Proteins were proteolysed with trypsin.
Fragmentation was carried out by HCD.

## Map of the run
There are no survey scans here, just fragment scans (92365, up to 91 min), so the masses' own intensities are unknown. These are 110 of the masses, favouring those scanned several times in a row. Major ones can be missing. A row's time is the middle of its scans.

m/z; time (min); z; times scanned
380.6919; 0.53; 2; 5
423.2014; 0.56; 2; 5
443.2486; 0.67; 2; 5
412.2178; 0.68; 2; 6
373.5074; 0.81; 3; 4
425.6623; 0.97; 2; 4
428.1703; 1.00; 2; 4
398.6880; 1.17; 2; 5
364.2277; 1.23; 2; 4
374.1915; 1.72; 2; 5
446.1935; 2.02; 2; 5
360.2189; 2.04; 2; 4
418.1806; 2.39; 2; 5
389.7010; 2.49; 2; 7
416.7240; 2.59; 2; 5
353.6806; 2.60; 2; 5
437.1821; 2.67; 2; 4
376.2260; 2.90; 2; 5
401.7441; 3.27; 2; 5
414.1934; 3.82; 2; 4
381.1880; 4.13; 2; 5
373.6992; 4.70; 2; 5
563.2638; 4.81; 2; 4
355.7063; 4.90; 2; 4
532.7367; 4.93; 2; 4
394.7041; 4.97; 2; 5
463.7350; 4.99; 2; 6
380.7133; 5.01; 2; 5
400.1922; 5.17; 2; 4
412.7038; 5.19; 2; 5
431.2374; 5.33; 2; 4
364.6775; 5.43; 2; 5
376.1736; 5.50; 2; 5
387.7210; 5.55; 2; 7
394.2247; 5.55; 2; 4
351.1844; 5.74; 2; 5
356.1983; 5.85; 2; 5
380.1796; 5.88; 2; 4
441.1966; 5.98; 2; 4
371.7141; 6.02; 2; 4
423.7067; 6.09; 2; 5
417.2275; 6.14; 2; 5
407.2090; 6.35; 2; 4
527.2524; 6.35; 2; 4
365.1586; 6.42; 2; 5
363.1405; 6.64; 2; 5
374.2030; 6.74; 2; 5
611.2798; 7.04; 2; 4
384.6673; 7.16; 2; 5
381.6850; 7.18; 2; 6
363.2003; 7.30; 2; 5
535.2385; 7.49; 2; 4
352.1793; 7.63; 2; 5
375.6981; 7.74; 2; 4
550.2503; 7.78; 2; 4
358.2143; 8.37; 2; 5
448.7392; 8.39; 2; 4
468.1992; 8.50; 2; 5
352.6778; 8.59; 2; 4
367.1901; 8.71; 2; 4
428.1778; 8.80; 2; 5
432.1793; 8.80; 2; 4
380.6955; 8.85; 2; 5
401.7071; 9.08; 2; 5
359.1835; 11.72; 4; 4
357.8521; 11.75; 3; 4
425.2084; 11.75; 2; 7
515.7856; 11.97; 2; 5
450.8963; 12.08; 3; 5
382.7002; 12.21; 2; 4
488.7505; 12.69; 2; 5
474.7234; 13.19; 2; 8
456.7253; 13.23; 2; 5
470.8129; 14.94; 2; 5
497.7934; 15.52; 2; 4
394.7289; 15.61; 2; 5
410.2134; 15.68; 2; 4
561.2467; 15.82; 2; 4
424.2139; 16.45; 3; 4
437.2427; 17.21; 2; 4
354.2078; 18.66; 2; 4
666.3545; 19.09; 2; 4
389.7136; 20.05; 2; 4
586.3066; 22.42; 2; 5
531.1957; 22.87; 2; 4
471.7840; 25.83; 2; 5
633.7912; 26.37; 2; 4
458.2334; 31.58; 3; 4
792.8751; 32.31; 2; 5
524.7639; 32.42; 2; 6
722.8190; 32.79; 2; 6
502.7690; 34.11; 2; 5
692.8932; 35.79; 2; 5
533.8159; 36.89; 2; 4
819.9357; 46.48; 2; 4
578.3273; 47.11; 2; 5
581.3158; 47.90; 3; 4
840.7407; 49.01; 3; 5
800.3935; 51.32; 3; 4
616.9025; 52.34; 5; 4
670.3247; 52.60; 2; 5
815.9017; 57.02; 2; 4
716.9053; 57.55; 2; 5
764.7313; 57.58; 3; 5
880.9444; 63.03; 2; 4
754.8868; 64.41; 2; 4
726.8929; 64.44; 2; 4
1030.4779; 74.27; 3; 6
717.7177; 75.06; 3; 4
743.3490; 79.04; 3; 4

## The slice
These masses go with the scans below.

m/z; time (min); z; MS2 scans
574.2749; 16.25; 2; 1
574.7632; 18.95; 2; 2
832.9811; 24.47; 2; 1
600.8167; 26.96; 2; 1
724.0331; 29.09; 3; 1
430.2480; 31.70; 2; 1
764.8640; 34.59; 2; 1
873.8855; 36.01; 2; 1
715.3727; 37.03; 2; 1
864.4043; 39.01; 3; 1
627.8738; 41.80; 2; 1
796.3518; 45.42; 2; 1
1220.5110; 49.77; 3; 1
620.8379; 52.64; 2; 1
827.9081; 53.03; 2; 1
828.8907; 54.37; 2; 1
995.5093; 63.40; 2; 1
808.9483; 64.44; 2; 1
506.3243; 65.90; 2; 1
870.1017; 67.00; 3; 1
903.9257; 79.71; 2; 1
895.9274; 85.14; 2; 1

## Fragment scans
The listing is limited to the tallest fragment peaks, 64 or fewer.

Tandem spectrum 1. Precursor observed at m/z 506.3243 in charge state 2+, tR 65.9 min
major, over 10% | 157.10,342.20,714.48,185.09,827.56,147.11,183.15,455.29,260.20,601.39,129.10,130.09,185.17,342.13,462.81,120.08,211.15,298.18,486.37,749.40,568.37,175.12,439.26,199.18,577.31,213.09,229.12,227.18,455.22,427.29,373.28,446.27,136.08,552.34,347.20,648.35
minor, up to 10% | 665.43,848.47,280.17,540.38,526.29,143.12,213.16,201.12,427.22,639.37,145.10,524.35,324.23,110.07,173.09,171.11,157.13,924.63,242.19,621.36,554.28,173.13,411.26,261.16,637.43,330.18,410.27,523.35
Suggested sequence: SPLIDLLIK (prob. 0.50) or SPLLDLLIK (prob. 0.50)
Leucine and isoleucine cannot be told apart here.
Labelled peaks under the best match: 129.10 y1-H2O, 130.09 y1-NH3, 147.11 y1, 157.10 a2, 183.15 int PL-CO, 185.09 b2, 199.18 int LI-CO, 201.12 int ID-CO, 211.15 int PL, 227.18 int LI, 229.12 int ID, 242.19 y2-H2O, 260.20 y2, 280.17 b3-H2O, 298.18 b3, 324.23 int PLI, 342.20 int LID, 373.28 y3, 411.26 b4, 439.26 int PLID, 455.29 int LIDL, 462.81 y8^2, 486.37 y4, 526.29 b5, 552.34 int PLIDL, 601.39 y5, 621.36 b6-H2O, 639.37 b6, 665.43 int PLIDLL, 714.48 y6, 827.56 y7

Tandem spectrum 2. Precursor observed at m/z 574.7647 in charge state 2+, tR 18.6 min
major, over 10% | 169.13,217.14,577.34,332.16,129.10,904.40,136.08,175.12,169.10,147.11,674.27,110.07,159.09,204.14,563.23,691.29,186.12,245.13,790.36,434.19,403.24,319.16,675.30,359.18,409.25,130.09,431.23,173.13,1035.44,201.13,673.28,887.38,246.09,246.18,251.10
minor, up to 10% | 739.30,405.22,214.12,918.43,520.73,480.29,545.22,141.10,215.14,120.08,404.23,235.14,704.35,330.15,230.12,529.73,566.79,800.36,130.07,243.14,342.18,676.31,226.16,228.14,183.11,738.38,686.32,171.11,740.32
Suggested sequence: LMNVQEDN[Deamidated]GK (prob. 0.99)
Labelled peaks: 129.10 y1-H2O, 130.09 y1-NH3, 147.11 y1, 186.12 y2-H2O, 204.14 y2, 217.14 a2, 245.13 b2, 319.16 y3, 342.18 int NVQ, 359.18 b3, 434.19 y4, 545.22 y5-H2O, 563.23 y5, 673.28 y6-H2O, 674.27 y6-NH3, 691.29 y6, 790.36 y7, 887.38 y8-NH3, 904.40 y8, 1035.44 y9

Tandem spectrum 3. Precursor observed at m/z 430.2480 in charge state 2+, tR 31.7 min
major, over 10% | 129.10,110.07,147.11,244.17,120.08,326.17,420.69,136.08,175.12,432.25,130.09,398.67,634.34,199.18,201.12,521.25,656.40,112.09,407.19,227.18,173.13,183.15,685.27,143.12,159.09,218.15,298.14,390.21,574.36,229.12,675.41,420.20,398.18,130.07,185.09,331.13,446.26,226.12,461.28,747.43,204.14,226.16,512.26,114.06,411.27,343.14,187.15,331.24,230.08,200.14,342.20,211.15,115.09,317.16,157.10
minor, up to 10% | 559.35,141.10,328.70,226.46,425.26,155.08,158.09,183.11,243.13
Suggested sequence: [Acetyl]-AATIQSVK (prob. 0.90)
Labelled peaks: 114.06 b1, 129.10 y1-H2O, 130.09 y1-NH3, 147.11 y1, 157.10 a2, 185.09 b2, 461.28 y4, 574.36 y5, 675.41 y6

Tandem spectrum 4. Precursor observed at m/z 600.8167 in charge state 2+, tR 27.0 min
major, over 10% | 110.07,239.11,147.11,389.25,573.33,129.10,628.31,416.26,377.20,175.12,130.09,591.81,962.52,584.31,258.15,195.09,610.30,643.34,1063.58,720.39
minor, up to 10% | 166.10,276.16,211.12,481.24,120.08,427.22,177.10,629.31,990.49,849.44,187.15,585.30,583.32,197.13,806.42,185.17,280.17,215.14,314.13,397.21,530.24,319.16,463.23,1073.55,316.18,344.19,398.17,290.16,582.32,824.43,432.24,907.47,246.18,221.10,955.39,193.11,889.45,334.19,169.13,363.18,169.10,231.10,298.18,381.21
Suggested sequence: HTIEFPVTEK (prob. 0.99)
Labelled peaks: 110.07 immonium H, 120.08 immonium F, 129.10 y1-H2O, 130.09 y1-NH3, 147.11 y1, 169.13 int PV-CO, 187.15 int TI-CO, 197.13 int PV, 211.12 a2, 215.14 int TI, 221.10 b2-H2O, 231.10 int TE, 239.11 b2, 258.15 y2-H2O, 276.16 y2, 280.17 int PVT-H2O, 298.18 int PVT, 334.19 b3-H2O, 344.19 int TIE, 363.18 b6^2, 377.20 y3, 427.22 int PVTE, 481.24 b4, 573.33 y5, 591.81 precursor-H2O^2, 610.30 b5-H2O, 628.31 b5, 720.39 y6, 806.42 b7-H2O, 824.43 b7, 849.44 y7, 907.47 b8-H2O, 962.52 y8, 1063.58 y9

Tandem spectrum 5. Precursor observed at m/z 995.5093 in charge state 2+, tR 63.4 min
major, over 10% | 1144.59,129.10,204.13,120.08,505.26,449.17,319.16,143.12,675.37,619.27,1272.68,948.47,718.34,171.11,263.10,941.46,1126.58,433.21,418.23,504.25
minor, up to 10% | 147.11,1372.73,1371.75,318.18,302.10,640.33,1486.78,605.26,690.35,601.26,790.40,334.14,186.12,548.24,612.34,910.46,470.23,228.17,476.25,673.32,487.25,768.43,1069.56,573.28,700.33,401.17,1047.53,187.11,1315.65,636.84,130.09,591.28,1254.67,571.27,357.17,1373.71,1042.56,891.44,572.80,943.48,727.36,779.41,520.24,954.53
Suggested sequence: GIFDADVKPVGTDGISVDGK (prob. 0.99)
Labelled peaks: 120.08 immonium F, 129.10 y1-H2O, 130.09 y1-NH3, 143.12 a2, 147.11 y1, 171.11 b2, 186.12 y2-H2O, 187.11 y2-NH3, 204.13 y2, 228.17 int VK, 263.10 int FD, 302.10 int DAD, 318.18 b3, 319.16 y3, 334.14 int FDA, 401.17 int DADV, 418.23 y4, 433.21 b4, 449.17 int FDAD, 470.23 int PVGTD, 476.25 a5, 487.25 y5-H2O, 504.25 b5, 505.26 y5, 572.80 y12^2, 591.28 a6, 601.26 b6-H2O, 619.27 b6, 636.84 y13^2, 675.37 y7, 690.35 a7, 700.33 b7-H2O, 718.34 b7, 779.41 y16^2, 790.40 y8, 891.44 y9, 910.46 y18^2, 948.47 y10, 1042.56 b10, 1047.53 y11, 1126.58 y12-H2O, 1144.59 y12, 1254.67 y13-H2O, 1272.68 y13, 1315.65 b13, 1371.75 y14, 1486.78 y15

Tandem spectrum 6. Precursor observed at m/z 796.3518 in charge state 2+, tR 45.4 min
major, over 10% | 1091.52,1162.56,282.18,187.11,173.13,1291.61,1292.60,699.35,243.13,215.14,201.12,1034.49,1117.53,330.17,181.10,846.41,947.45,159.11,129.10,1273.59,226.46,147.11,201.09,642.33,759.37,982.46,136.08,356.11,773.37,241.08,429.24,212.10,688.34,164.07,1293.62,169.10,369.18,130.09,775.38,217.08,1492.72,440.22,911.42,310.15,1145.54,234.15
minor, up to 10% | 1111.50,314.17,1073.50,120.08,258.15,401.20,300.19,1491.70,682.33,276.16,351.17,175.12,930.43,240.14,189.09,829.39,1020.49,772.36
Suggested sequence: EEDTPNFAGSFYSK (prob. 0.90)
Labelled peaks: 120.08 immonium F, 129.10 y1-H2O, 130.09 y1-NH3, 136.08 immonium Y, 147.11 y1, 234.15 y2, 241.08 b2-H2O, 356.11 b3-H2O, 688.34 y6, 759.37 y7, 1020.49 y9, 1117.53 y10

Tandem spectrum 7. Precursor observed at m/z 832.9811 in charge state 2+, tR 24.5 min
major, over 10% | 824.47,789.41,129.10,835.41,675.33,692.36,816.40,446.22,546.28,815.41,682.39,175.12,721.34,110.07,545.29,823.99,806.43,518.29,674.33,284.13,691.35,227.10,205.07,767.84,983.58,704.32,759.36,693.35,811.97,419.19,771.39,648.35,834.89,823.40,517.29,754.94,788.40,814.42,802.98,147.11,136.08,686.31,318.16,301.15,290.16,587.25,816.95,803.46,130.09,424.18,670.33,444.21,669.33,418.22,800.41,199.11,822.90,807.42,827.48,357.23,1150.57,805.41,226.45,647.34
Suggested sequence: SIRPLDRPAINASVR (prob. 0.90)
Labelled peaks: 175.12 y1, 357.23 b3, 682.39 b6, 823.99 precursor-H2O^2, 824.47 precursor-NH3^2, 827.48 y8, 983.58 y9

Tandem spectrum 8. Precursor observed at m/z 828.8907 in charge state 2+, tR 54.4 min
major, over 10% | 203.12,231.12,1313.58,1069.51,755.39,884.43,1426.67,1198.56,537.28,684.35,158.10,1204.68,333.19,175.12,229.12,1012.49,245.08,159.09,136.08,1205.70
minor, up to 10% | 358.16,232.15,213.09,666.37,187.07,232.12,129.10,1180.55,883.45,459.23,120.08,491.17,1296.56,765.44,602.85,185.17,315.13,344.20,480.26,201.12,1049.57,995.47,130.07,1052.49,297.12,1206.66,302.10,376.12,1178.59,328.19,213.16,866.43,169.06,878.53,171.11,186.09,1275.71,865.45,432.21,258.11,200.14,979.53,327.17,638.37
Suggested sequence: MVIDEGQEAFGFTGR (prob. 0.99)
Labelled peaks: 120.08 immonium F, 175.12 y1, 185.17 int VI-CO, 186.09 int GQ, 201.12 int ID-CO, 203.12 a2, 213.16 int VI, 229.12 int ID, 231.12 b2, 245.08 int DE, 302.10 int DEG, 328.19 int VID, 333.19 y3, 344.20 b3, 358.16 int IDE, 459.23 b4, 480.26 y4, 537.28 y5, 684.35 y6, 755.39 y7, 866.43 y8-H2O, 884.43 y8, 995.47 y9-NH3, 1012.49 y9, 1052.49 y10-NH3, 1069.51 y10, 1180.55 y11-H2O, 1198.56 y11, 1296.56 y12-NH3, 1313.58 y12, 1426.67 y13
Further peaks fit a co-eluting peptide: EGAPTAVSHGLWLNIPDYDAPTQLVKPHER/4 at m/z 828.68, with 187.07 b2, 258.11 b3, 666.37 y5, 765.44 y6, 1204.68 y10

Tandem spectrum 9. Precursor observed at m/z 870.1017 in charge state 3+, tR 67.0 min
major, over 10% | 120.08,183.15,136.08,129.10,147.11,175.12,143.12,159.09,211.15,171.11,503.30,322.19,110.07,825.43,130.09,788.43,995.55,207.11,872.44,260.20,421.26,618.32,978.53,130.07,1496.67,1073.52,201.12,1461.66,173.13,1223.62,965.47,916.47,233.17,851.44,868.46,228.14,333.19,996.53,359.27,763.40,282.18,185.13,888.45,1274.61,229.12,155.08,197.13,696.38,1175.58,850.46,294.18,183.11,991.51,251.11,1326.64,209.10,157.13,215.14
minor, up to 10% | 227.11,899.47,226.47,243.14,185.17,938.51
Suggested sequence: AHLFLNELGIDYDEQDNYVVIK (prob. 0.99)
Labelled peaks: 110.07 immonium H, 120.08 immonium F, 129.10 y1-H2O, 130.09 y1-NH3, 136.08 immonium Y, 147.11 y1, 209.10 b2, 260.20 y2, 322.19 b3, 359.27 y3, 696.38 b6, 825.43 b7, 938.51 b8, 978.53 y8, 995.55 b9

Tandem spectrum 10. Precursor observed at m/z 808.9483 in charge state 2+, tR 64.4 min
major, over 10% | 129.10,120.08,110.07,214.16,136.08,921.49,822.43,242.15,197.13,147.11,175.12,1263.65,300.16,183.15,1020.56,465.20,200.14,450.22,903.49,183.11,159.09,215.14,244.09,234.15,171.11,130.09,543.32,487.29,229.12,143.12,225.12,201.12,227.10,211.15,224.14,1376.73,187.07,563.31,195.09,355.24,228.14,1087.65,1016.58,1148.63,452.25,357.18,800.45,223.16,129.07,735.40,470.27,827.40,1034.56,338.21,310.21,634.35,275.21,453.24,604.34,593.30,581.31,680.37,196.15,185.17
Suggested sequence: GLLGELTLNYPAEVK (prob. 0.90)
Labelled peaks: 129.10 y1-H2O, 130.09 y1-NH3, 136.08 immonium Y, 143.12 a2, 147.11 y1, 171.11 b2, 452.25 b5-H2O, 470.27 b5, 543.32 y5, 800.45 precursor-NH3^2, 1034.56 y9

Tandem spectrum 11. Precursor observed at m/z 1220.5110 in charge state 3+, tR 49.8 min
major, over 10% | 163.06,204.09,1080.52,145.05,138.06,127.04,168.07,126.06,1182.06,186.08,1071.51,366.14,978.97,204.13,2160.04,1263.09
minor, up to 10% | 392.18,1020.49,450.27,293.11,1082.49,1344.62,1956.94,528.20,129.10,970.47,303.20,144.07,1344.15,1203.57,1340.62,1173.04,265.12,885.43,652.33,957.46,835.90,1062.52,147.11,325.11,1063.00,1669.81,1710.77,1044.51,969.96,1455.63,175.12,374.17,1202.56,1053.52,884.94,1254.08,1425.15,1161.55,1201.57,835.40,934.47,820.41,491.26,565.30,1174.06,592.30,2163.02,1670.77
Suggested sequence: EYVVTLDHSN[Glycan:HexNAc2Hex8]FSDFVGK (prob. 0.90)
Labelled peaks: 129.10 y1-H2O, 138.06 oxonium HexNAc fragment, 144.07 oxonium HexNAc fragment, 147.11 y1, 168.07 oxonium HexNAc-2H2O, 186.08 oxonium HexNAc-H2O, 204.09 oxonium HexNAc, 204.13 y2, 265.12 a2, 293.11 b2, 303.20 y3, 366.14 oxonium HexHexNAc, 374.17 b3-H2O, 392.18 b3, 450.27 y4, 491.26 b4, 528.20 oxonium Hex2HexNAc, 565.30 y5, 592.30 b5, 652.33 y6, 820.41 b7, 978.97 Y0^2, 1044.51 b9, 1080.52 Y1^2, 1182.06 Y2^2, 1956.94 Y0

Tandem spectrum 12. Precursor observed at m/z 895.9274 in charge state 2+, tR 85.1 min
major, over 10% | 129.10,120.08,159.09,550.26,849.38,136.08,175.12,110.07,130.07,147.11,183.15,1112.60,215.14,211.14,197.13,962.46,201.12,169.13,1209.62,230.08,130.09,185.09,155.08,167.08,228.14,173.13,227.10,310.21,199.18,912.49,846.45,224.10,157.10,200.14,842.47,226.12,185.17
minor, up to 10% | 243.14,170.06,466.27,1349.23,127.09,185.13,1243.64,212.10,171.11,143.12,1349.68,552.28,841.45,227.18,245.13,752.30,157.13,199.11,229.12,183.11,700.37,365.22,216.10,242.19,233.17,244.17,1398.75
Suggested sequence: NDGNFMSLADFLTFAK (prob. 0.99)
Labelled peaks: 120.08 immonium F, 129.10 y1-H2O, 130.09 y1-NH3, 147.11 y1, 200.14 y2-H2O, 201.12 y2-NH3, 230.08 b2, 365.22 y3, 466.27 y4, 841.45 y7, 912.49 y8, 1112.60 y10, 1243.64 y11

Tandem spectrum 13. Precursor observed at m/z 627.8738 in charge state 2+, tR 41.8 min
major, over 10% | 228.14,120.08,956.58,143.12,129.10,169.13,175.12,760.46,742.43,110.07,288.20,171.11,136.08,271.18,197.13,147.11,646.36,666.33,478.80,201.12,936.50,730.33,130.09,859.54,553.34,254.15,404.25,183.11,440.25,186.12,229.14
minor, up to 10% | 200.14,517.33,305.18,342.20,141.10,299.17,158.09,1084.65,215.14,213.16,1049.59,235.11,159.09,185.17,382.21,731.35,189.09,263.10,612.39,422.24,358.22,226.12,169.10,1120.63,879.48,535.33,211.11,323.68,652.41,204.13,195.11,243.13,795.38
Suggested sequence: GIGAPVGSVIVGTK (prob. 0.99)
Labelled peaks: 129.10 y1-H2O, 130.09 y1-NH3, 143.12 a2, 147.11 y1, 171.11 b2, 200.14 a3, 226.12 int GAP, 228.14 b3, 254.15 int PVG, 271.18 a4, 299.17 b4, 305.18 y3, 404.25 y4, 440.25 int PVGSV, 478.80 y10^2, 517.33 y5, 553.34 int PVGSVI, 760.46 y8, 956.58 y10, 1084.65 y12

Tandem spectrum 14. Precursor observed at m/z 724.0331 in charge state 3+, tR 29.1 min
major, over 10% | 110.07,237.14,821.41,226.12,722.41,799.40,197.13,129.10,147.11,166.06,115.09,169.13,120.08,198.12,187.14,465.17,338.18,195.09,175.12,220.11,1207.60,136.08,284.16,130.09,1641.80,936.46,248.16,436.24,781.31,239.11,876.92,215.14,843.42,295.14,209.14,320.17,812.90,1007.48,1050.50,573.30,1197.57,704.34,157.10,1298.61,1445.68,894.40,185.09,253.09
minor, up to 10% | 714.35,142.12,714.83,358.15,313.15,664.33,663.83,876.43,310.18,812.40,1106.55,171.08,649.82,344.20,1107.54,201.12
Suggested sequence: LTSPQPVFTFNHPEHSTTK at M+2 (prob. 0.99)
Labelled peaks: 110.07 immonium H, 120.08 immonium F, 129.10 y1-H2O, 130.09 y1-NH3, 147.11 y1, 157.10 int SP-CO, 185.09 int SP, 187.14 a2, 197.13 b2-H2O, 198.12 int PQ-CO, 215.14 b2, 226.12 int PQ, 248.16 y2, 284.16 b3-H2O, 295.14 int SPQ-H2O, 313.15 int SPQ, 344.20 int PVF, 436.24 y4, 573.30 y5, 649.82 y11^2, 714.35 y12-H2O^2, 714.83 y12-NH3^2, 799.40 y7, 812.40 y14-H2O^2, 812.90 y14-NH3^2, 821.41 y14^2, 876.43 y15-H2O^2, 876.92 y15-NH3^2, 936.46 y8, 1050.50 y9, 1197.57 y10, 1298.61 y11, 1445.68 y12, 1641.80 y14

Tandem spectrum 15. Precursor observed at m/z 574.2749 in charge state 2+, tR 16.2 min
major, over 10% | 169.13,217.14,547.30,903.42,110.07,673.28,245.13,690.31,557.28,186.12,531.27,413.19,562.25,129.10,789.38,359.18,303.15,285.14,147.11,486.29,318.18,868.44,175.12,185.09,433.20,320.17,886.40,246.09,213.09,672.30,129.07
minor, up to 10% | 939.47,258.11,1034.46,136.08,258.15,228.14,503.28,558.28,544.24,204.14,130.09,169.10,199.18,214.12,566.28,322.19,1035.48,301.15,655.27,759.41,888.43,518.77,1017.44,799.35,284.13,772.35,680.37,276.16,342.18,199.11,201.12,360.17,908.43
Relative to scan 2, this peptide measures about 0.98 Da lighter. Recurring here: scan 2's b2, b3, y1 and y2. Moved by the same mass: scan 2's y3 to 318.18, y4 to 433.20, y5 to 562.25, y6 to 690.31, y7 to 789.38.
Suggested sequence: LMNVQEDNGK (prob. 0.99)
Labelled peaks: 129.10 y1-H2O, 130.09 y1-NH3, 147.11 y1, 186.12 y2-H2O, 204.14 y2, 217.14 a2, 245.13 b2, 301.15 y3-NH3, 318.18 y3, 342.18 int NVQ, 359.18 b3, 433.20 y4, 544.24 y5-H2O, 562.25 y5, 672.30 y6-H2O, 673.28 y6-NH3, 690.31 y6, 772.35 y7-NH3, 789.38 y7, 886.40 y8-NH3, 903.42 y8, 1017.44 y9-NH3, 1034.46 y9

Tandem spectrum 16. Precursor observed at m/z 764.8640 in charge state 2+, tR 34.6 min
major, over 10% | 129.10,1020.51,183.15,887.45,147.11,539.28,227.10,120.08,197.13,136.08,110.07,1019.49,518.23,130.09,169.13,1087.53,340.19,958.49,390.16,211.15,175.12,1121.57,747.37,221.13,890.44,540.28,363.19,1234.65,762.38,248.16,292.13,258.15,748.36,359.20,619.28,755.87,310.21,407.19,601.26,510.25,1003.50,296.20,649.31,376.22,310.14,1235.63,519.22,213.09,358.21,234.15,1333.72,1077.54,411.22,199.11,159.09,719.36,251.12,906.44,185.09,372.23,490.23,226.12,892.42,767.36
Suggested sequence: ERESFIQEFSEK (prob. 0.99)
Labelled peaks: 120.08 immonium F, 129.10 y1-H2O, 130.09 y1-NH3, 147.11 y1, 258.15 y2-H2O, 363.19 y3, 510.25 y4, 649.31 b5, 755.87 precursor-H2O^2, 762.38 b6, 767.36 y6, 890.44 b7, 1019.49 b8

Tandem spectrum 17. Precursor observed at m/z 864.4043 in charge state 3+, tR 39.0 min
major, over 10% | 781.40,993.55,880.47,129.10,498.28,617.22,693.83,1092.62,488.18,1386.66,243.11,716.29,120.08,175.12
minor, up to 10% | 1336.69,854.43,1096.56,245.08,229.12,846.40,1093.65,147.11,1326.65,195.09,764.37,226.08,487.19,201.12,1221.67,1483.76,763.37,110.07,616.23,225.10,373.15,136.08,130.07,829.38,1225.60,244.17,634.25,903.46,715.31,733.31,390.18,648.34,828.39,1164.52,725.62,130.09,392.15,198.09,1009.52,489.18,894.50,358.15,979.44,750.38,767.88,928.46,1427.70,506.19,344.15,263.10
Suggested sequence: KTGDFVDESNATTESDIEETFKK (prob. 0.99)
Labelled peaks: 120.08 immonium F, 129.10 y1-H2O, 130.09 y1-NH3, 147.11 y1, 344.15 int VDE, 648.34 b6, 763.37 b7, 894.50 y7, 979.44 b9, 1009.52 y8, 1096.56 y9, 1164.52 b11, 1225.60 y10, 1326.65 y11, 1427.70 y12
Further peaks fit a co-eluting peptide: QNFDEVLVPADHVSR/2 at m/z 863.43, with 175.12 y1, 243.11 b2, 390.18 b3, 498.28 y4, 634.25 b5, 781.40 y7, 846.40 b7, 880.47 y8, 993.55 y9, 1092.62 y10, 1221.67 y11, 1336.69 y12, 1483.76 y13

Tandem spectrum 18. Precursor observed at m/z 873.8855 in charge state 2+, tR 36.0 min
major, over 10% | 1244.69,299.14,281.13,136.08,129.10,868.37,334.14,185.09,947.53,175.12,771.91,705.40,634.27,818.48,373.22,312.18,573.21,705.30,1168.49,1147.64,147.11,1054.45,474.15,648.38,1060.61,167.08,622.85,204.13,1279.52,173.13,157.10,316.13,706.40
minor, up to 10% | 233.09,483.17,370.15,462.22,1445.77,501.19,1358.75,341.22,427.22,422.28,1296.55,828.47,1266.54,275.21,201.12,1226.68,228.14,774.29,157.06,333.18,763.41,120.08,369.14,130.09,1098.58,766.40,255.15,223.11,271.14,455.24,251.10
Suggested sequence: YSTVQNWYAGDEEGK (prob. 0.99)
Labelled peaks: 129.10 y1-H2O, 130.09 y1-NH3, 136.08 immonium Y, 147.11 y1, 204.13 y2, 223.11 a2, 233.09 b2-H2O, 251.10 b2, 333.18 y3, 334.14 b3-H2O, 462.22 y4, 634.27 y6, 868.37 y8, 1054.45 y9, 1168.49 y10, 1279.52 y11-NH3, 1296.55 y11

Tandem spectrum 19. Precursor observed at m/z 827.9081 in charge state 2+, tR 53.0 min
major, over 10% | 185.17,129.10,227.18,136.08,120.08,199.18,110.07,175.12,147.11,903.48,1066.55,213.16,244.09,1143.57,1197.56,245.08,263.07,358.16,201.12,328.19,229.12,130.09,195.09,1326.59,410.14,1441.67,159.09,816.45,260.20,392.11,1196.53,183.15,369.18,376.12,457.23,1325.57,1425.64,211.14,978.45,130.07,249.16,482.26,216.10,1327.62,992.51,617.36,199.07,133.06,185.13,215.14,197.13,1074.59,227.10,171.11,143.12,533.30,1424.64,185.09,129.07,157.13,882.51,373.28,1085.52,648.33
Suggested sequence: VLDEMYSAQDELIK at M+1 (prob. 0.99)
Labelled peaks: 129.10 y1-H2O, 130.09 y1-NH3, 136.08 immonium Y, 147.11 y1, 185.17 a2, 213.16 b2, 260.20 y2, 328.19 b3, 373.28 y3, 376.12 int DEM, 457.23 b4, 617.36 y5, 816.45 y7, 903.48 y8, 1066.55 y9, 1424.64 y12-NH3, 1425.64 y12-NH3 13C, 1441.67 y12

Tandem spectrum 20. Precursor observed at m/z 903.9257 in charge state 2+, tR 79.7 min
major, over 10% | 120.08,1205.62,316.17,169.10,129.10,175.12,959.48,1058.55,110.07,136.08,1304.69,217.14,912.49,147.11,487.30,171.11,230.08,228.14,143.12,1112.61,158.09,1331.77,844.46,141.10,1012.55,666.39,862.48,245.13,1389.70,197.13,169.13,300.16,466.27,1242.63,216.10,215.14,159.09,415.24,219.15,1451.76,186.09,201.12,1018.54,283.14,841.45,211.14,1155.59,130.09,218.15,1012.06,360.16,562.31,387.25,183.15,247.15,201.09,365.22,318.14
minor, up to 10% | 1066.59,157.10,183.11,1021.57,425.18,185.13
Compared with scan 12, the neutral mass is about 16.00 Da heavier. The peaks in common include that scan's b2, y1, y3, y4, y7, y8 and y10.
Suggested sequence: NDGNFM[Oxidation]SLADFLTFAK (prob. 0.99)
Labelled peaks: 120.08 immonium F, 129.10 y1-H2O, 130.09 y1-NH3, 147.11 y1, 201.12 y2-NH3, 218.15 y2, 230.08 b2, 300.16 int LAD, 365.22 y3, 466.27 y4, 841.45 y7, 912.49 y8, 1112.61 y10, 1242.63 y11-NH3, 1389.70 y12-NH3

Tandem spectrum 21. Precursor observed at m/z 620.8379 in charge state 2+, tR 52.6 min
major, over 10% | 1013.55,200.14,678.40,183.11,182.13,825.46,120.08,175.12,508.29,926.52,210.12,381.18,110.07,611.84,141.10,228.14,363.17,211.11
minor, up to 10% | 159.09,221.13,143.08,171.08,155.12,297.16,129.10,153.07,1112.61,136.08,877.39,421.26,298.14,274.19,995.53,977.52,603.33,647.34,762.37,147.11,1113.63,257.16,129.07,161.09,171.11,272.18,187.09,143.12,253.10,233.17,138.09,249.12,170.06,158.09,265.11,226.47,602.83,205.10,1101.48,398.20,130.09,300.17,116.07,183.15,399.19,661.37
Suggested sequence: QVSTFGLSFVR (prob. 0.99)
Labelled peaks: 120.08 immonium F, 143.12 int GL-CO, 158.09 y1-NH3, 171.11 int GL, 175.12 y1, 200.14 a2, 205.10 int FG, 210.12 b2-H2O, 211.11 b2-NH3, 221.13 int TF-CO, 228.14 b2, 249.12 int TF, 257.16 y2-NH3, 274.19 y2, 297.16 b3-H2O, 298.14 b3-NH3, 398.20 b4-H2O, 399.19 b4-NH3, 421.26 y3, 508.29 y4, 611.84 precursor-H2O^2, 661.37 y6-NH3, 678.40 y6, 825.46 y7, 926.52 y8, 995.53 y9-H2O, 1013.55 y9, 1112.61 y10

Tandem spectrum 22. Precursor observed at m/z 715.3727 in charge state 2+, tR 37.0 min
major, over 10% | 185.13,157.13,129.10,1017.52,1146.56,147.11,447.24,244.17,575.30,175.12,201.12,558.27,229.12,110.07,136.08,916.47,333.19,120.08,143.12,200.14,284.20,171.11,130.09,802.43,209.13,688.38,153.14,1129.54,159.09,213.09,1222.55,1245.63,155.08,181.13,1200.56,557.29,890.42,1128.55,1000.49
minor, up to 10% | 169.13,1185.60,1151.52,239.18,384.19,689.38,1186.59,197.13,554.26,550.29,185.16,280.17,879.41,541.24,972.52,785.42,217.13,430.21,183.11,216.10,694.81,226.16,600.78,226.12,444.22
Suggested sequence: LAVETNNIQNWK (prob. 0.95) or LAVETNNLQNWK (prob. 0.05)
Leucine and isoleucine cannot be told apart here.
Labelled peaks under the best match: 129.10 y1-H2O, 130.09 y1-NH3, 143.12 int AV-CO, 147.11 y1, 157.13 a2, 159.09 immonium W, 171.11 int AV, 185.13 b2, 201.12 int VE-CO, 216.10 int TN, 229.12 int VE, 284.20 b3, 333.19 y2, 430.21 y3-NH3, 447.24 y3, 557.29 y4-H2O, 558.27 y4-NH3, 575.30 y4, 688.38 y5, 802.43 y6, 916.47 y7, 1000.49 y8-NH3, 1017.52 y8, 1128.55 y9-H2O, 1129.54 y9-NH3, 1146.56 y9, 1245.63 y10

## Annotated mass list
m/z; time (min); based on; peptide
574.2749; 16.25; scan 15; LMNVQEDNGK
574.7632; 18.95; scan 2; LMNVQEDN[Deamidated]GK
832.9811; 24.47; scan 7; SIRPLDRPAINASVR
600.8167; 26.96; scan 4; HTIEFPVTEK
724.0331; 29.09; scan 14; LTSPQPVFTFNHPEHSTTK at M+2
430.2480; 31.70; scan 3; [Acetyl]-AATIQSVK
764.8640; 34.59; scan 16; ERESFIQEFSEK
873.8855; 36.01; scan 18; YSTVQNWYAGDEEGK
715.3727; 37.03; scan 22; LAVETNNIQNWK
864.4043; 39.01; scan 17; KTGDFVDESNATTESDIEETFKK
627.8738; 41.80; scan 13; GIGAPVGSVIVGTK
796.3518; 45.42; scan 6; EEDTPNFAGSFYSK
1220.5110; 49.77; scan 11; EYVVTLDHSN[Glycan:HexNAc2Hex8]FSDFVGK
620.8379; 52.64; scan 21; QVSTFGLSFVR
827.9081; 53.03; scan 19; VLDEMYSAQDELIK at M+1
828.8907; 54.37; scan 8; MVIDEGQEAFGFTGR
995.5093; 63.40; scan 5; GIFDADVKPVGTDGISVDGK
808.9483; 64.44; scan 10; GLLGELTLNYPAEVK
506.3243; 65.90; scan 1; SPLIDLLIK (I or L uncertain)
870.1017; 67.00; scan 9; AHLFLNELGIDYDEQDNYVVIK
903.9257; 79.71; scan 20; NDGNFM[Oxidation]SLADFLTFAK
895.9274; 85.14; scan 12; NDGNFMSLADFLTFAK